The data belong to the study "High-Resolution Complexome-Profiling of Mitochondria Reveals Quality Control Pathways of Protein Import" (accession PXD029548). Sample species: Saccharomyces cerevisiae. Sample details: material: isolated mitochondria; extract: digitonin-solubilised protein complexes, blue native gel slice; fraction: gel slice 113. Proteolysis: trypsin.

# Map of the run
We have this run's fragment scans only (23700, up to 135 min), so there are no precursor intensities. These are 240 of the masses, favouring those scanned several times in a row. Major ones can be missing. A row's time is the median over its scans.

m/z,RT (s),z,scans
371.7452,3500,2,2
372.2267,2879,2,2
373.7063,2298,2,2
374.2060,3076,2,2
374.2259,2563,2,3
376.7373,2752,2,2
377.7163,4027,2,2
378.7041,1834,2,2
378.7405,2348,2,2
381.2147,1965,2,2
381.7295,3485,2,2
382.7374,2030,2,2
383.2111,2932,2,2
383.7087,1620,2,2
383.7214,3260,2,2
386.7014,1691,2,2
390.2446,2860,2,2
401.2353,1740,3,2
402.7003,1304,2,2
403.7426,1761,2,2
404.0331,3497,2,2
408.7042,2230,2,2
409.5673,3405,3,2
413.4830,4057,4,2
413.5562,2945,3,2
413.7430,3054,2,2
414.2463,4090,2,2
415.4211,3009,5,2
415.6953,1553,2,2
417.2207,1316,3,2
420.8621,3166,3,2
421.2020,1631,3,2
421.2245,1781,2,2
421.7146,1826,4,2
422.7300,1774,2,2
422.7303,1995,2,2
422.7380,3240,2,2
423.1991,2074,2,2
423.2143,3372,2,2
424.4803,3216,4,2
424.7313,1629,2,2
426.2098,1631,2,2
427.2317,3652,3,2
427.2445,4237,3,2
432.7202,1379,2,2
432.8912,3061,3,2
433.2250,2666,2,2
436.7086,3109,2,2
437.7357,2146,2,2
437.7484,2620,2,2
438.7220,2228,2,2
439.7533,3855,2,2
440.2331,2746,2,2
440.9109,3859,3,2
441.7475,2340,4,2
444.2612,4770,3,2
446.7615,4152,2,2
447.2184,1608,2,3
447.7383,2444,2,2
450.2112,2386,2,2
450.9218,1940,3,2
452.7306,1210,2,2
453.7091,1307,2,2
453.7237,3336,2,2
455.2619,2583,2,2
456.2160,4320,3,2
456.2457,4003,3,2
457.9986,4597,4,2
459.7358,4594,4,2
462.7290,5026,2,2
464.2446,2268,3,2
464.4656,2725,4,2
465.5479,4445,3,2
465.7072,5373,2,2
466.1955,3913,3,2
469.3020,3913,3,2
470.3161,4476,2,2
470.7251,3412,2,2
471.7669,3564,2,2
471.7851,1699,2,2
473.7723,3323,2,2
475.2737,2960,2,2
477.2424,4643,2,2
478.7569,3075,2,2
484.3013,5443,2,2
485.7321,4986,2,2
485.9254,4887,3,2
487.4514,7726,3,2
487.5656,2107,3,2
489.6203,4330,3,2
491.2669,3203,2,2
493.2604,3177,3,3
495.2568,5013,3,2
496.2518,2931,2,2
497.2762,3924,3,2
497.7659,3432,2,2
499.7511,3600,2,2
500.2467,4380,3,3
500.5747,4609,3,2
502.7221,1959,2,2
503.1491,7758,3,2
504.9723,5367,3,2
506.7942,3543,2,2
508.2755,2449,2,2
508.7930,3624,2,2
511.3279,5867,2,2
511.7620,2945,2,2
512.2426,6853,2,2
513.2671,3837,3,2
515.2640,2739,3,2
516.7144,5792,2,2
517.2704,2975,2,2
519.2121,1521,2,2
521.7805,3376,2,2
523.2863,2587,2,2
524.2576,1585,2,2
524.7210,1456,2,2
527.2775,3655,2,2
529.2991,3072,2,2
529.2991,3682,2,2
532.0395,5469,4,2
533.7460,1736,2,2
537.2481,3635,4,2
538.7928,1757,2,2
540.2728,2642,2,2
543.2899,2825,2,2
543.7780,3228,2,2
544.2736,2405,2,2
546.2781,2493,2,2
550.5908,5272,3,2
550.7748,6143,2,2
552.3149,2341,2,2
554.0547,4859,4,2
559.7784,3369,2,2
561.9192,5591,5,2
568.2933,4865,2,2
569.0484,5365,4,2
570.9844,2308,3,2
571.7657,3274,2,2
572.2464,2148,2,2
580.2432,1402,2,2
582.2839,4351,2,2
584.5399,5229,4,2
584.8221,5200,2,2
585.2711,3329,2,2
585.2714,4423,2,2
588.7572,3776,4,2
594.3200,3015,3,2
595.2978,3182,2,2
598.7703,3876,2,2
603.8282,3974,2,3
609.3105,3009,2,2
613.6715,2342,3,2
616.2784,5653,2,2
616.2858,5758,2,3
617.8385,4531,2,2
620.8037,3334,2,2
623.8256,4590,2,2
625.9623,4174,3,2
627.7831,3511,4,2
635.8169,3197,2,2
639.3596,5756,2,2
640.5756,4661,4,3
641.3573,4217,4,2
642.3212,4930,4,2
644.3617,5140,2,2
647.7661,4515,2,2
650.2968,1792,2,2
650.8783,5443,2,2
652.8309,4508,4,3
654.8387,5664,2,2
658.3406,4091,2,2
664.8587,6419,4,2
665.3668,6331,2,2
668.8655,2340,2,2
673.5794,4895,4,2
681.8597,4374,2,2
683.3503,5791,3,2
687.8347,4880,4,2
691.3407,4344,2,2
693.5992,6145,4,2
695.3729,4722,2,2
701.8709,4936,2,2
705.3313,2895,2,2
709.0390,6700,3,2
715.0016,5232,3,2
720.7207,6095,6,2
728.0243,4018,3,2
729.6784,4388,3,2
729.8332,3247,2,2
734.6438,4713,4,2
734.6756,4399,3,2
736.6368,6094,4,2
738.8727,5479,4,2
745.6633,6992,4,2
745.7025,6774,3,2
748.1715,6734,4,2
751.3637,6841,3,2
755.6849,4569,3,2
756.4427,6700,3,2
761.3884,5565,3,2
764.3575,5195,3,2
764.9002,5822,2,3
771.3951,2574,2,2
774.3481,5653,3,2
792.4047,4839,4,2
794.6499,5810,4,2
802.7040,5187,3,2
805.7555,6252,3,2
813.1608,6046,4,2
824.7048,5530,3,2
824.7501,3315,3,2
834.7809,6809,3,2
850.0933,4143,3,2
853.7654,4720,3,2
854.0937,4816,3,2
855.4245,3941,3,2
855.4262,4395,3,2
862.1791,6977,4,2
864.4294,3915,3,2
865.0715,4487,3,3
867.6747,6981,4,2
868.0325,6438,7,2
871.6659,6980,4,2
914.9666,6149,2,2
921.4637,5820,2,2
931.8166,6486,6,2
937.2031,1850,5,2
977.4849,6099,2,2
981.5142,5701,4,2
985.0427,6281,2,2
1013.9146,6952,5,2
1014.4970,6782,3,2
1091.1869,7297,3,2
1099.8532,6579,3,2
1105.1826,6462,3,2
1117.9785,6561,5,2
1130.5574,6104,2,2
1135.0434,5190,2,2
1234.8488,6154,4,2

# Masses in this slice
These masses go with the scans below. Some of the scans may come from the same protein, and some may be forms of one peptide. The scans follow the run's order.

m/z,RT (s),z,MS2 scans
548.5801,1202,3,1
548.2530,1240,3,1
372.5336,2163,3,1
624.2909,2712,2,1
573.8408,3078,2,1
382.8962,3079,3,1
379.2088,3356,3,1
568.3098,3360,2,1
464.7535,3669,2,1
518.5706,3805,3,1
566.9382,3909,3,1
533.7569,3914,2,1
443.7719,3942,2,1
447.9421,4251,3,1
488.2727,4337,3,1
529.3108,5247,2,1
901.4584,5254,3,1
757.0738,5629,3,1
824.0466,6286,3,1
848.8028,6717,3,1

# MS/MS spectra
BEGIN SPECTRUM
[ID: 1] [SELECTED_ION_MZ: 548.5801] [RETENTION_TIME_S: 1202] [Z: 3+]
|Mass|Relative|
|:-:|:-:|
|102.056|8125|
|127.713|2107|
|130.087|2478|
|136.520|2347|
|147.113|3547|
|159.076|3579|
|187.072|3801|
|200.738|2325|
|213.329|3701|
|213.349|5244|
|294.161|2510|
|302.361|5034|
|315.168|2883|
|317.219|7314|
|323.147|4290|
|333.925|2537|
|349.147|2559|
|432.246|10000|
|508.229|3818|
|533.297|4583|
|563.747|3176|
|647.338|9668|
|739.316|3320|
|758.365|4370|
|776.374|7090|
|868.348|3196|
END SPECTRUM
Explained peaks: immonium E = 102.056, y1-17 = 130.087, y1 = 147.113, internal-GE-28 = 159.076, internal-GE = 187.072, y6-18(2+) = 315.168, y3 = 317.219, b3 = 323.147, y4 = 432.246, b5 = 508.229, y5 = 533.297, y6 = 647.338, b8 = 739.316, y7-18 = 758.365, y7 = 776.374, b9 = 868.348
Candidate: GQHGQSSGEENTN[+0.9840]GLK (confidence 99%)

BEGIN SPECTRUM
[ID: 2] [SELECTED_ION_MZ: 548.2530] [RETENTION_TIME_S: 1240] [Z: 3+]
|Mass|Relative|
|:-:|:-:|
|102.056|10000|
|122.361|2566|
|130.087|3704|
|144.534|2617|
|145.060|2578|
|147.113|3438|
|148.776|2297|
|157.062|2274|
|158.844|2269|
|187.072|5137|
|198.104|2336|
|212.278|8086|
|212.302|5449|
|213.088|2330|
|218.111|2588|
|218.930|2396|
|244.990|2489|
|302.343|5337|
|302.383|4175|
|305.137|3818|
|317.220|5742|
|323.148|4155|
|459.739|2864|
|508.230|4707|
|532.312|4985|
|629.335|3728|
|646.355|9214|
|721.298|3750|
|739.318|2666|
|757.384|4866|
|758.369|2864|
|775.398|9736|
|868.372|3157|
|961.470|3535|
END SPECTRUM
Relative to scan 1, this peptide measures about 0.98 Da lighter. Recurring here: that scan's b3, b5, b8, y1 and y3. Moved by the same mass: that scan's y5 to 532.312, y6 to 646.355, y7 to 775.398.
Explained peaks: immonium E = 102.056, y1-17 = 130.087, internal-SG = 145.060, y1 = 147.113, internal-GE = 187.072, b3-18 = 305.137, y3 = 317.220, b3 = 323.148, b5 = 508.230, y5 = 532.312, y6 = 646.355, b8-18 = 721.298, b8 = 739.318, y7-18 = 757.384, y7-17 = 758.369, y7 = 775.398, y9 = 961.470
Candidate: GQHGQSSGEENTNGLK (confidence 99%)

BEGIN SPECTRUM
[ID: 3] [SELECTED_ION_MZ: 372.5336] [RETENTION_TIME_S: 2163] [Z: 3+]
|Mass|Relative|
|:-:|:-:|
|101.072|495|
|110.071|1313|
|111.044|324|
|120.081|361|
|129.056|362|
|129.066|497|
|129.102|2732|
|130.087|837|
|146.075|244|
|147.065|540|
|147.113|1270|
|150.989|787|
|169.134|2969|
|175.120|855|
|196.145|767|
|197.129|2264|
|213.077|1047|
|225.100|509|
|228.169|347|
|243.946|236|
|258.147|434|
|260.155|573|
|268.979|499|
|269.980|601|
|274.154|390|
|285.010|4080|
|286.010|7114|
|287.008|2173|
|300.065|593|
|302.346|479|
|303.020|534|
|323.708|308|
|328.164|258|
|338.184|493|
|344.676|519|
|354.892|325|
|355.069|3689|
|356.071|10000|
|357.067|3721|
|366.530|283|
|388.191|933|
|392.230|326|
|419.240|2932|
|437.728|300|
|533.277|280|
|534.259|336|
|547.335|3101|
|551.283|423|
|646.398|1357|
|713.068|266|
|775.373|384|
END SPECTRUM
Explained peaks: a1 = 101.072, immonium H = 110.071, immonium F = 120.081, y1-18 = 129.102, y1-17 = 130.087, y1 = 147.113, y2-18 = 258.147, b5-18(2+) = 274.154, b6-18(2+) = 338.184, y5(2+) = 344.676, parent-18(3+) = 366.530, y6(2+) = 388.191, y7(2+) = 437.728, y4-18 = 533.277, y4-17 = 534.259, y4 = 551.283, y6 = 775.373
Candidate: QIVSHQFEK (confidence 90%)

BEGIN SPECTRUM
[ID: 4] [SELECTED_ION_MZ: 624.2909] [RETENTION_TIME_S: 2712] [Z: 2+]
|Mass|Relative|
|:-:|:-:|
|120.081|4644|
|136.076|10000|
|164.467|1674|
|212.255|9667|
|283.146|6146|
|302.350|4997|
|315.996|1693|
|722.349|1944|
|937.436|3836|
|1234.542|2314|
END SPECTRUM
Explained peaks: immonium F = 120.081, immonium Y = 136.076, a2 = 283.146, y6 = 722.349, y8 = 937.436
Candidate: YFTNC[+57.0215]QVSTK (confidence 60%)

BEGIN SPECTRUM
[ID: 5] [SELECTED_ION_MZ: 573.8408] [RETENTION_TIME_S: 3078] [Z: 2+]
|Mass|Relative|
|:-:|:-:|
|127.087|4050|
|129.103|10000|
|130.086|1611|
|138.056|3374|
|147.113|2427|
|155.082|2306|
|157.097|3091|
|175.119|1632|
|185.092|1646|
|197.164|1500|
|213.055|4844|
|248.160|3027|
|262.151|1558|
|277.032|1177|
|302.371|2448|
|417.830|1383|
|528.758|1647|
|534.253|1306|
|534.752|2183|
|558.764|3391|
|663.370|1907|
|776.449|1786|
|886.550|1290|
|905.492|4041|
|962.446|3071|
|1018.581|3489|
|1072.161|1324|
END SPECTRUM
Explained peaks: y1-18 = 129.103, y1-17 = 130.086, y1 = 147.113, y2 = 248.160, y7 = 663.370, y8 = 776.449, y9 = 905.492, y10 = 1018.581
Candidate: KLELASSGLTK (confidence 99%)

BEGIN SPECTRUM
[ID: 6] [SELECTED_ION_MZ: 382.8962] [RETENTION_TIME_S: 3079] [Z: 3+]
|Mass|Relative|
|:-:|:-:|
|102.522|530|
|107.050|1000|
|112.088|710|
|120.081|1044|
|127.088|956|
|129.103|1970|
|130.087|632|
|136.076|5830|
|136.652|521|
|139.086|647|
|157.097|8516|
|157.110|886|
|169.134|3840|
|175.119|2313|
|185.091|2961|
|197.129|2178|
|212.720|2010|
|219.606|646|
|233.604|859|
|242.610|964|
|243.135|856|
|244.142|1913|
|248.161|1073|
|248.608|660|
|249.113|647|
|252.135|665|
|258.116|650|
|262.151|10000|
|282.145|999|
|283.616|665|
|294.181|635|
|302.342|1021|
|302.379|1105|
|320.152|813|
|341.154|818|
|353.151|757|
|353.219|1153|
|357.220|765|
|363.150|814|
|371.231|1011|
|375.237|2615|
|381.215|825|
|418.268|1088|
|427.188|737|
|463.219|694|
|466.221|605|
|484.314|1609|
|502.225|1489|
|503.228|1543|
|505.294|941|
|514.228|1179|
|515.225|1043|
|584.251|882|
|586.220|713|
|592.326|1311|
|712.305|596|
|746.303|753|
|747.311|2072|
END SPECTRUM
Explained peaks: y1-18 = 129.103, y1-17 = 130.087, y2 = 248.161, b3-18 = 353.219, b3 = 371.231, y4 = 418.268, b4 = 484.314, y5 = 505.294, y6 = 592.326
Candidate: KLELASSGLTK (confidence 90%)

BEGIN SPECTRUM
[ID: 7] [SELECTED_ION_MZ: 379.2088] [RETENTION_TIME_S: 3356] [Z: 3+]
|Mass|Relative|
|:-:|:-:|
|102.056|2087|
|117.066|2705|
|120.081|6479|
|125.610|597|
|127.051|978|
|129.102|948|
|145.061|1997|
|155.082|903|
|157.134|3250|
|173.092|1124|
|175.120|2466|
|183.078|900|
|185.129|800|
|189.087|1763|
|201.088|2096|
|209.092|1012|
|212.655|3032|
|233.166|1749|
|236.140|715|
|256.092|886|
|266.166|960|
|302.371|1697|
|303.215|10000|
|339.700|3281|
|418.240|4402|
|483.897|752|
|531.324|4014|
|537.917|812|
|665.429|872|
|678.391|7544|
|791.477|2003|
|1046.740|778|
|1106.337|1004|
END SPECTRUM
Explained peaks: immonium E = 102.056, a2 = 117.066, immonium F = 120.081, b2-18 = 127.051, b2 = 145.061, internal-AI-28 = 157.134, internal-EA-28 = 173.092, y1 = 175.120, internal-EA-18 = 183.078, internal-AI = 185.129, internal-EA = 201.088, b3-18 = 256.092, y4(2+) = 266.166, y2 = 303.215, y5(2+) = 339.700, y3 = 418.240, y4 = 531.324, y5 = 678.391, y6 = 791.477
Candidate: GSEAIFLDKR (confidence 99%)

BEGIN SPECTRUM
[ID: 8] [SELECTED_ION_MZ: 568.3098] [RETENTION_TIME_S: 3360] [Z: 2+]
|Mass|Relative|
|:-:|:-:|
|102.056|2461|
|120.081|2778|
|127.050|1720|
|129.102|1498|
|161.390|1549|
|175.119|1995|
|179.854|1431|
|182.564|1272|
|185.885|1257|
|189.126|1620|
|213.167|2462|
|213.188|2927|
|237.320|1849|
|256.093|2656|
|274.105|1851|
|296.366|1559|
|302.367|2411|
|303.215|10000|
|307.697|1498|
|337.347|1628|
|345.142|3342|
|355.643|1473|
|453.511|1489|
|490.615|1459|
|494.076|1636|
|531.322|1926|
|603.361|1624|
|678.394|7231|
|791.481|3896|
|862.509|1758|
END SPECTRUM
Same neutral mass as scan 7, in a different charge state and at about the same time. The peaks in common include scan 7's y1, y2, y4, y5 and y6.
Explained peaks: immonium E = 102.056, immonium F = 120.081, b2-18 = 127.050, y1 = 175.119, b3-18 = 256.093, b3 = 274.105, y2 = 303.215, b4 = 345.142, y4 = 531.322, y5 = 678.394, y6 = 791.481, y7 = 862.509
Candidate: GSEAIFLDKR (confidence 99%)

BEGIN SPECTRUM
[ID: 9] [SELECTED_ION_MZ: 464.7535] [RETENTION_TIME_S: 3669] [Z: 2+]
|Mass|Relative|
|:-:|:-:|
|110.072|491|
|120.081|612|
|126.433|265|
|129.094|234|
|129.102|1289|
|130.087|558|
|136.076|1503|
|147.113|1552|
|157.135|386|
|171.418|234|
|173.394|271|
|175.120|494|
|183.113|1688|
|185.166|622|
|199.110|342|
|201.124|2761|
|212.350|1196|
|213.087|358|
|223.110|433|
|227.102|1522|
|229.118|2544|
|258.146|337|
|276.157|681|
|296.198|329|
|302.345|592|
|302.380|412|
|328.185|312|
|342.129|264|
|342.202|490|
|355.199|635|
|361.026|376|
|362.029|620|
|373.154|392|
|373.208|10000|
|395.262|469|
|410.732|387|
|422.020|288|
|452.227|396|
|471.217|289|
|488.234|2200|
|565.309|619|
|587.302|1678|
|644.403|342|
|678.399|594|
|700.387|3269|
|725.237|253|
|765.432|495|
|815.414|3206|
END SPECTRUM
Explained peaks: y1-18 = 129.102, y1-17 = 130.087, y1 = 147.113, internal-PE-28 = 199.110, a2 = 201.124, internal-DP = 213.087, internal-PE = 227.102, b2 = 229.118, y2-18 = 258.146, y2 = 276.157, internal-DLV = 328.185, internal-DPE = 342.129, b3 = 342.202, y3-18 = 355.199, y3 = 373.208, y4 = 488.234, y5 = 587.302, y6 = 700.387, y7 = 815.414
Candidate: LDLVDPEK (confidence 99%)

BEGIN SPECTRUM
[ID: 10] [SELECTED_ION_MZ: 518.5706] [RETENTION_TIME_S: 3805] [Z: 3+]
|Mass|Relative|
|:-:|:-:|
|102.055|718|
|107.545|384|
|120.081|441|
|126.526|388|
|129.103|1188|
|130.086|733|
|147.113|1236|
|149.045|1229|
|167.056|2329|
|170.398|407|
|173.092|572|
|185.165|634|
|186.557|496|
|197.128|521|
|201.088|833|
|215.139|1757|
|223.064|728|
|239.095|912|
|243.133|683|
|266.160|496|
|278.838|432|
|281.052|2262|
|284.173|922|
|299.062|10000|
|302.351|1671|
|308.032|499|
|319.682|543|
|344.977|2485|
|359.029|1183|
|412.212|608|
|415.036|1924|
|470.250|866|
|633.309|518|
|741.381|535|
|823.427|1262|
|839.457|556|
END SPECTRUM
Explained peaks: immonium E = 102.055, y1-18 = 129.103, y1-17 = 130.086, y1 = 147.113, a2 = 215.139, b2 = 243.133, y2-18 = 266.160, y2 = 284.173, y3 = 470.250, y4 = 633.309
Candidate: LESDTDM[+15.9949]LYWHK (confidence 90%)

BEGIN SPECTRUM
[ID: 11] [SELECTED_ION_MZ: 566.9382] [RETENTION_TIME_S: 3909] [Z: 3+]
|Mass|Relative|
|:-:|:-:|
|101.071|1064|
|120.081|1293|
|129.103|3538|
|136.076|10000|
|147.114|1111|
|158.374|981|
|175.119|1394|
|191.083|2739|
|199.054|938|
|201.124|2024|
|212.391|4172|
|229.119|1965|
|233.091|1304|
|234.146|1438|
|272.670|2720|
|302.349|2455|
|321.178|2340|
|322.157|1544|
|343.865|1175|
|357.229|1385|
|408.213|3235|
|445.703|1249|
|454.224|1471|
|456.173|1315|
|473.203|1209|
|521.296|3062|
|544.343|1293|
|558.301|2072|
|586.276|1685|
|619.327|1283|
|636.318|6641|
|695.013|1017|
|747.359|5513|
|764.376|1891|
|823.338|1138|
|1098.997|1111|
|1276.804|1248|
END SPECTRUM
Explained peaks: immonium Q = 101.071, y1-18 = 129.103, immonium Y = 136.076, y1 = 147.114, internal-LS = 201.124, internal-DL = 229.119, y2 = 234.146, y3 = 321.178, a2 = 322.157, y4 = 408.213, internal-KDDN = 473.203, y5 = 521.296, y6 = 636.318, y7-17 = 747.359, y7 = 764.376
Candidate: YWKDDNLQDLSSSK (confidence 99%)

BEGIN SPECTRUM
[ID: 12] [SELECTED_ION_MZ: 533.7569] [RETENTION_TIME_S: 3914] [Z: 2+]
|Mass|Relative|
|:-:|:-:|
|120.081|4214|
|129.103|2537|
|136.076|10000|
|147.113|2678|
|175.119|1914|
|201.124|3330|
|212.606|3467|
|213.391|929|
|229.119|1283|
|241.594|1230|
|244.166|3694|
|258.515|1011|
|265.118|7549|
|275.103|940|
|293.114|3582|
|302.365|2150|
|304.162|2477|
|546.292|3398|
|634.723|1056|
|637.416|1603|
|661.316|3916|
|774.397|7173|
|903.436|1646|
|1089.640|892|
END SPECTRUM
Explained peaks: immonium Y = 136.076, y1 = 175.119, internal-ID-28 = 201.124, internal-ID = 229.119, a2 = 265.118, b2-18 = 275.103, b2 = 293.114, y2 = 304.162, y4 = 546.292, y5 = 661.316, y6 = 774.397, y7 = 903.436
Candidate: YEIDLEER (confidence 99%)

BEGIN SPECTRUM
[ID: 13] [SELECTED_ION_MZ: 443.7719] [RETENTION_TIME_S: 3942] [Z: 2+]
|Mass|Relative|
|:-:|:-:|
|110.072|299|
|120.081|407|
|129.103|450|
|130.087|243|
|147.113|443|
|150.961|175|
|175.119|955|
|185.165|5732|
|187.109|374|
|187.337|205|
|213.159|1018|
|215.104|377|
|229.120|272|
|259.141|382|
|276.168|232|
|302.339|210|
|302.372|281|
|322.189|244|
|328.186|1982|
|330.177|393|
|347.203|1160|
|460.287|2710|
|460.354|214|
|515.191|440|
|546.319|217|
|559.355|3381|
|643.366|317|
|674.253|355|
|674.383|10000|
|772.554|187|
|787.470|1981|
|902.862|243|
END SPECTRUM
Explained peaks: y1 = 175.119, a2 = 185.165, internal-DV-28 = 187.109, b2 = 213.159, internal-DV = 215.104, internal-LD = 229.120, y2-17 = 259.141, y2 = 276.168, b3 = 328.186, y3-17 = 330.177, y3 = 347.203, y4 = 460.287, y5 = 559.355, y6 = 674.383, y7 = 787.470
Candidate: VLDVLATR (confidence 99%)

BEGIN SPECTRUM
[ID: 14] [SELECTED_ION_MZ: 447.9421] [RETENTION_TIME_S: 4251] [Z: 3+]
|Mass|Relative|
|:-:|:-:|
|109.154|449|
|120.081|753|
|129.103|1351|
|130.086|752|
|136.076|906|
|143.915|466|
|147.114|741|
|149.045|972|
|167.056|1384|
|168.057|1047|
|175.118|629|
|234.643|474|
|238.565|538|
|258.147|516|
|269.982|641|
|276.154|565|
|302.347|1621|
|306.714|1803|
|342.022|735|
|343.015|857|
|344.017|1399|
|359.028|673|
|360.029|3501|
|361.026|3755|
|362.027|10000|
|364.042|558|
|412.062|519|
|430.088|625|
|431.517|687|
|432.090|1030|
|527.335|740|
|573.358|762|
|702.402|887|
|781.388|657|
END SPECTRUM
Explained peaks: y1-18 = 129.103, y1-17 = 130.086, y1 = 147.114, y2-18 = 258.147, y2 = 276.154, b4 = 527.335, y5 = 573.358, y6 = 702.402
Candidate: RKELLELALEK (confidence 90%)

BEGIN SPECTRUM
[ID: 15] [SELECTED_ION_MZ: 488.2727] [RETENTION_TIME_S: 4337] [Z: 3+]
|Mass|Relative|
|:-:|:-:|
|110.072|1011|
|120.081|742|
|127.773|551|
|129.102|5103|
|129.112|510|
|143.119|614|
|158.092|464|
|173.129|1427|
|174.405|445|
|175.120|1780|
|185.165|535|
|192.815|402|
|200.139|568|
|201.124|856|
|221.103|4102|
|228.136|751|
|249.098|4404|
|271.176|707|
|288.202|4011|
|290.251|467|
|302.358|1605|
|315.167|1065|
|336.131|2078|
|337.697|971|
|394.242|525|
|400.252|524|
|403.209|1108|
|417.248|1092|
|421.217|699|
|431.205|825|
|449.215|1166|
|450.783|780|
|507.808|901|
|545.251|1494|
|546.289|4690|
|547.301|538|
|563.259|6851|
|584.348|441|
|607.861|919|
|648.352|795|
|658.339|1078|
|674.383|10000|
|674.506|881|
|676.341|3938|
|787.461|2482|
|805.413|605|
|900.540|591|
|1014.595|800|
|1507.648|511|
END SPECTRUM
Explained peaks: immonium H = 110.072, immonium R = 129.112, y1-17 = 158.092, internal-SI-28 = 173.129, y1 = 175.120, internal-IN-28 = 200.139, internal-SI = 201.124, a2 = 221.103, internal-IN = 228.136, b2 = 249.098, y2-17 = 271.176, y2 = 288.202, internal-SIN = 315.167, b3 = 336.131, y5(2+) = 337.697, y6(2+) = 394.242, y3 = 417.248, a4 = 421.217, b4-18 = 431.205, b4 = 449.215, y7(2+) = 450.783, y8(2+) = 507.808, b5-18 = 545.251, y4 = 546.289, b5 = 563.259, y10(2+) = 607.861, a6 = 648.352, b6-18 = 658.339, y5 = 674.383, b6 = 676.341, y6 = 787.461, y7 = 900.540, y8 = 1014.595
Candidate: [-17.0265]-QHSINLIKEELR (confidence 99%)

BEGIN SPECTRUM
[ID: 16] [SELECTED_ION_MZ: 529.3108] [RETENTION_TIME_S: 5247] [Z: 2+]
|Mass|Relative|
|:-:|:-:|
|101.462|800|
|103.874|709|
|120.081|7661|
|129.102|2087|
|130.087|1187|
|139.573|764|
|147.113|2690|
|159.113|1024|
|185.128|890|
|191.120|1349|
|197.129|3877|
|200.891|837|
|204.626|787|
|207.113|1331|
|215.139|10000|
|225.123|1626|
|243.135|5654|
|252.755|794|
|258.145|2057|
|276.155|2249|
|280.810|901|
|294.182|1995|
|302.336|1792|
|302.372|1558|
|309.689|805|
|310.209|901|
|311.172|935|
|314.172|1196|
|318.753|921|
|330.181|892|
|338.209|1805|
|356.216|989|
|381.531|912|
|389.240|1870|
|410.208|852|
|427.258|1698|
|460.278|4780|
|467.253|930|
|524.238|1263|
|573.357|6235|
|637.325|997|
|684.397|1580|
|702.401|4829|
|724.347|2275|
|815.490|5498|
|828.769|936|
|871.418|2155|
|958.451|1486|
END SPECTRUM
Relative to scan 14, the neutral mass is about 284.20 Da lighter. Recurring here: that scan's y1, y2, y5 and y6. Moved by the same mass: that scan's b4 to 243.135 (b2 here).
Explained peaks: y1-18 = 129.102, y1-17 = 130.087, y1 = 147.113, internal-LA = 185.128, a2 = 215.139, b2-18 = 225.123, b2 = 243.135, y2-18 = 258.145, y2 = 276.155, internal-ELA = 314.172, b3-18 = 338.209, b3 = 356.216, y3 = 389.240, internal-LELA = 427.258, y4 = 460.278, b4-18 = 467.253, y5 = 573.357, y6-18 = 684.397, y6 = 702.401, y7 = 815.490
Candidate: ELLELALEK (confidence 99%)

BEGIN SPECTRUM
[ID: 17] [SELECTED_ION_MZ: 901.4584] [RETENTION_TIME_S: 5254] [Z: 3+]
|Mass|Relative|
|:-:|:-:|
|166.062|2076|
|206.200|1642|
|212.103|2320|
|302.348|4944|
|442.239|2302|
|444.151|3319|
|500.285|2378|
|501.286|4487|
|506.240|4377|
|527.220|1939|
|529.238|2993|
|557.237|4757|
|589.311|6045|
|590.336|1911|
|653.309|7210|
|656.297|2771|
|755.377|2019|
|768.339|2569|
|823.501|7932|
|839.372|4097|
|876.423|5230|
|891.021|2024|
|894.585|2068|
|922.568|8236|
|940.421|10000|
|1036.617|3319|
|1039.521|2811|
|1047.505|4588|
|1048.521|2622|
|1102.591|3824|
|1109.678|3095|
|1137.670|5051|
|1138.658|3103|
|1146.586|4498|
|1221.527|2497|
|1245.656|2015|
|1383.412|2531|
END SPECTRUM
Explained peaks: internal-PN = 212.103, y4-64 = 442.239, y4 = 506.240, internal-PNSNN = 527.220, y5-64 = 589.311, y5 = 653.309, y6 = 768.339, b7 = 823.501, y7 = 839.372, y8-64 = 876.423, a8 = 894.585, b8 = 922.568, y8 = 940.421, b9 = 1036.617, y19(2+) = 1047.505, b10 = 1137.670
Candidate: RPIELTLVNTPNSNNVTADFPSM[+15.9949]R (confidence 90%)

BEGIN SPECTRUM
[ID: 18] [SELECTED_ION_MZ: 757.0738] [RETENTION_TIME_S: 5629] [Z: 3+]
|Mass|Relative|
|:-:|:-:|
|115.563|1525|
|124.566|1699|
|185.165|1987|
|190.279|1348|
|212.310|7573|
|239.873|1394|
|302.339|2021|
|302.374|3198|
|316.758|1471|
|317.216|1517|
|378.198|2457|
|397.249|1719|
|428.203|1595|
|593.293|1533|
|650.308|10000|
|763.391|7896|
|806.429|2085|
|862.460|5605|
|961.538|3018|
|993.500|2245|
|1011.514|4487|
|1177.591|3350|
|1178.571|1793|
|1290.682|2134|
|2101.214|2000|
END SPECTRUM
Explained peaks: y4 = 378.198, y6 = 593.293, y7 = 650.308, y8 = 763.391, y9 = 862.460, y10 = 961.538, b10-18 = 993.500, b10 = 1011.514, b12-18 = 1177.591, b13-18 = 1290.682
Candidate: VDSSSAHLTLPSIVVIGSQSSGK (confidence 90%)

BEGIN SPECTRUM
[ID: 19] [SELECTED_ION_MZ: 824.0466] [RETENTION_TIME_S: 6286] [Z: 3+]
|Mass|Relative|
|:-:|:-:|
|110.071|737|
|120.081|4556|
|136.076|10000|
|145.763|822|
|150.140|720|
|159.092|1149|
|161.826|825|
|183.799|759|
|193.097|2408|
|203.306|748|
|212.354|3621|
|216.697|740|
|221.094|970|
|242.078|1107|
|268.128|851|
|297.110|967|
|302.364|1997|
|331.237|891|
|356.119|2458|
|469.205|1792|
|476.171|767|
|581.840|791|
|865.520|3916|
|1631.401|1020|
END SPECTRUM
Explained peaks: none
Candidate: no peptide assigned

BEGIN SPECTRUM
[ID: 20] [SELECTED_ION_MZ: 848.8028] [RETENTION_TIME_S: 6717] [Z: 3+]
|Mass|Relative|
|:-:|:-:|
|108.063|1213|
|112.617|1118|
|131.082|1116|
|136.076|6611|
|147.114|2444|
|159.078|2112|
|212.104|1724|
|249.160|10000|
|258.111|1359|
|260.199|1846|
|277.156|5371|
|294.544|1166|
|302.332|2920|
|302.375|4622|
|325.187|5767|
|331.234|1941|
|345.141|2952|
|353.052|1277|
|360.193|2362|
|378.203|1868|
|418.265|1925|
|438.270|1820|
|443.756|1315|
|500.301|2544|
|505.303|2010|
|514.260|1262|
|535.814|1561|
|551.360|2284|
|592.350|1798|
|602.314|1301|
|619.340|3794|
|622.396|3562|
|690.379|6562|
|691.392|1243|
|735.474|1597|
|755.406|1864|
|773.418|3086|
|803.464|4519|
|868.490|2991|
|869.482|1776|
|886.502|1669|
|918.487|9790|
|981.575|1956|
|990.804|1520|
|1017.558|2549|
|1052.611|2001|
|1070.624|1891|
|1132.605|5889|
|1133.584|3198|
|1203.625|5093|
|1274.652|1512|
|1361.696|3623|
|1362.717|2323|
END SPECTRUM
Explained peaks: internal-SA-28 = 131.082, immonium Y = 136.076, y1 = 147.114, internal-SA = 159.078, internal-PN = 212.104, a2 = 249.160, y2 = 260.199, b2 = 277.156, internal-PNI = 325.187, y3 = 331.234, internal-SAAD = 345.141, b3-18 = 360.193, b3 = 378.203, y4 = 418.265, internal-PNII = 438.270, y5 = 505.303, y12(2+) = 602.314, y6 = 619.340, internal-PNIILA = 622.396, y7 = 690.379, b7-18 = 755.406, b7 = 773.418, y8 = 803.464, b8-18 = 868.490, b8-17 = 869.482, b8 = 886.502, y9 = 918.487, b9-18 = 981.575, y10 = 1017.558, b10-18 = 1052.611, b10 = 1070.624, y12 = 1203.625, y13 = 1274.652, y14 = 1361.696
Candidate: YLTAPNIILAISAADVDLANSSALK (confidence 99%)

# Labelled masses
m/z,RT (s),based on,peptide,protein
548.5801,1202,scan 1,GQHGQSSGEENTN[+0.9840]GLK,MGM1
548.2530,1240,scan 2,GQHGQSSGEENTNGLK,MGM1
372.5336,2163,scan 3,QIVSHQFEK,MGM1
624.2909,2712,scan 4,YFTNC[+57.0215]QVSTK (uncertain),"MGM1, if the peptide is right"
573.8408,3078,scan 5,KLELASSGLTK,MGM1
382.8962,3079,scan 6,KLELASSGLTK,MGM1
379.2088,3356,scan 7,GSEAIFLDKR,MGM1
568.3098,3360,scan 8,GSEAIFLDKR,MGM1
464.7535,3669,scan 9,LDLVDPEK,MGM1
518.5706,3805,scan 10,LESDTDM[+15.9949]LYWHK,MGM1
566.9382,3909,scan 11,YWKDDNLQDLSSSK,MGM1
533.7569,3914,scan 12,YEIDLEER,MGM1
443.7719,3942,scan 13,VLDVLATR,MGM1
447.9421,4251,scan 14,RKELLELALEK,MGM1
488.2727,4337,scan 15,[-17.0265]-QHSINLIKEELR,MGM1
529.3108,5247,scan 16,ELLELALEK,MGM1
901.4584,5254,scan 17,RPIELTLVNTPNSNNVTADFPSM[+15.9949]R,MGM1
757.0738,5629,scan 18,VDSSSAHLTLPSIVVIGSQSSGK,MGM1
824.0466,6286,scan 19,unassigned,-
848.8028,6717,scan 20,YLTAPNIILAISAADVDLANSSALK,MGM1

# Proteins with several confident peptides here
- Scans 1, 2, 3, 5, 6, 7, 8, 9, 10, 11, 12, 13, 14, 15, 16, 17, 18 and 20: 15 peptides of Dynamin-like GTPase MGM1, mitochondrial (MGM1, P32266). These scans cover residues 201-223, 246-269, 344-368, 387-394, 444-468, 572-616, 682-689, 696-707, 753-762 and 853-863 of its 881 residues. Scan 4 may belong here too.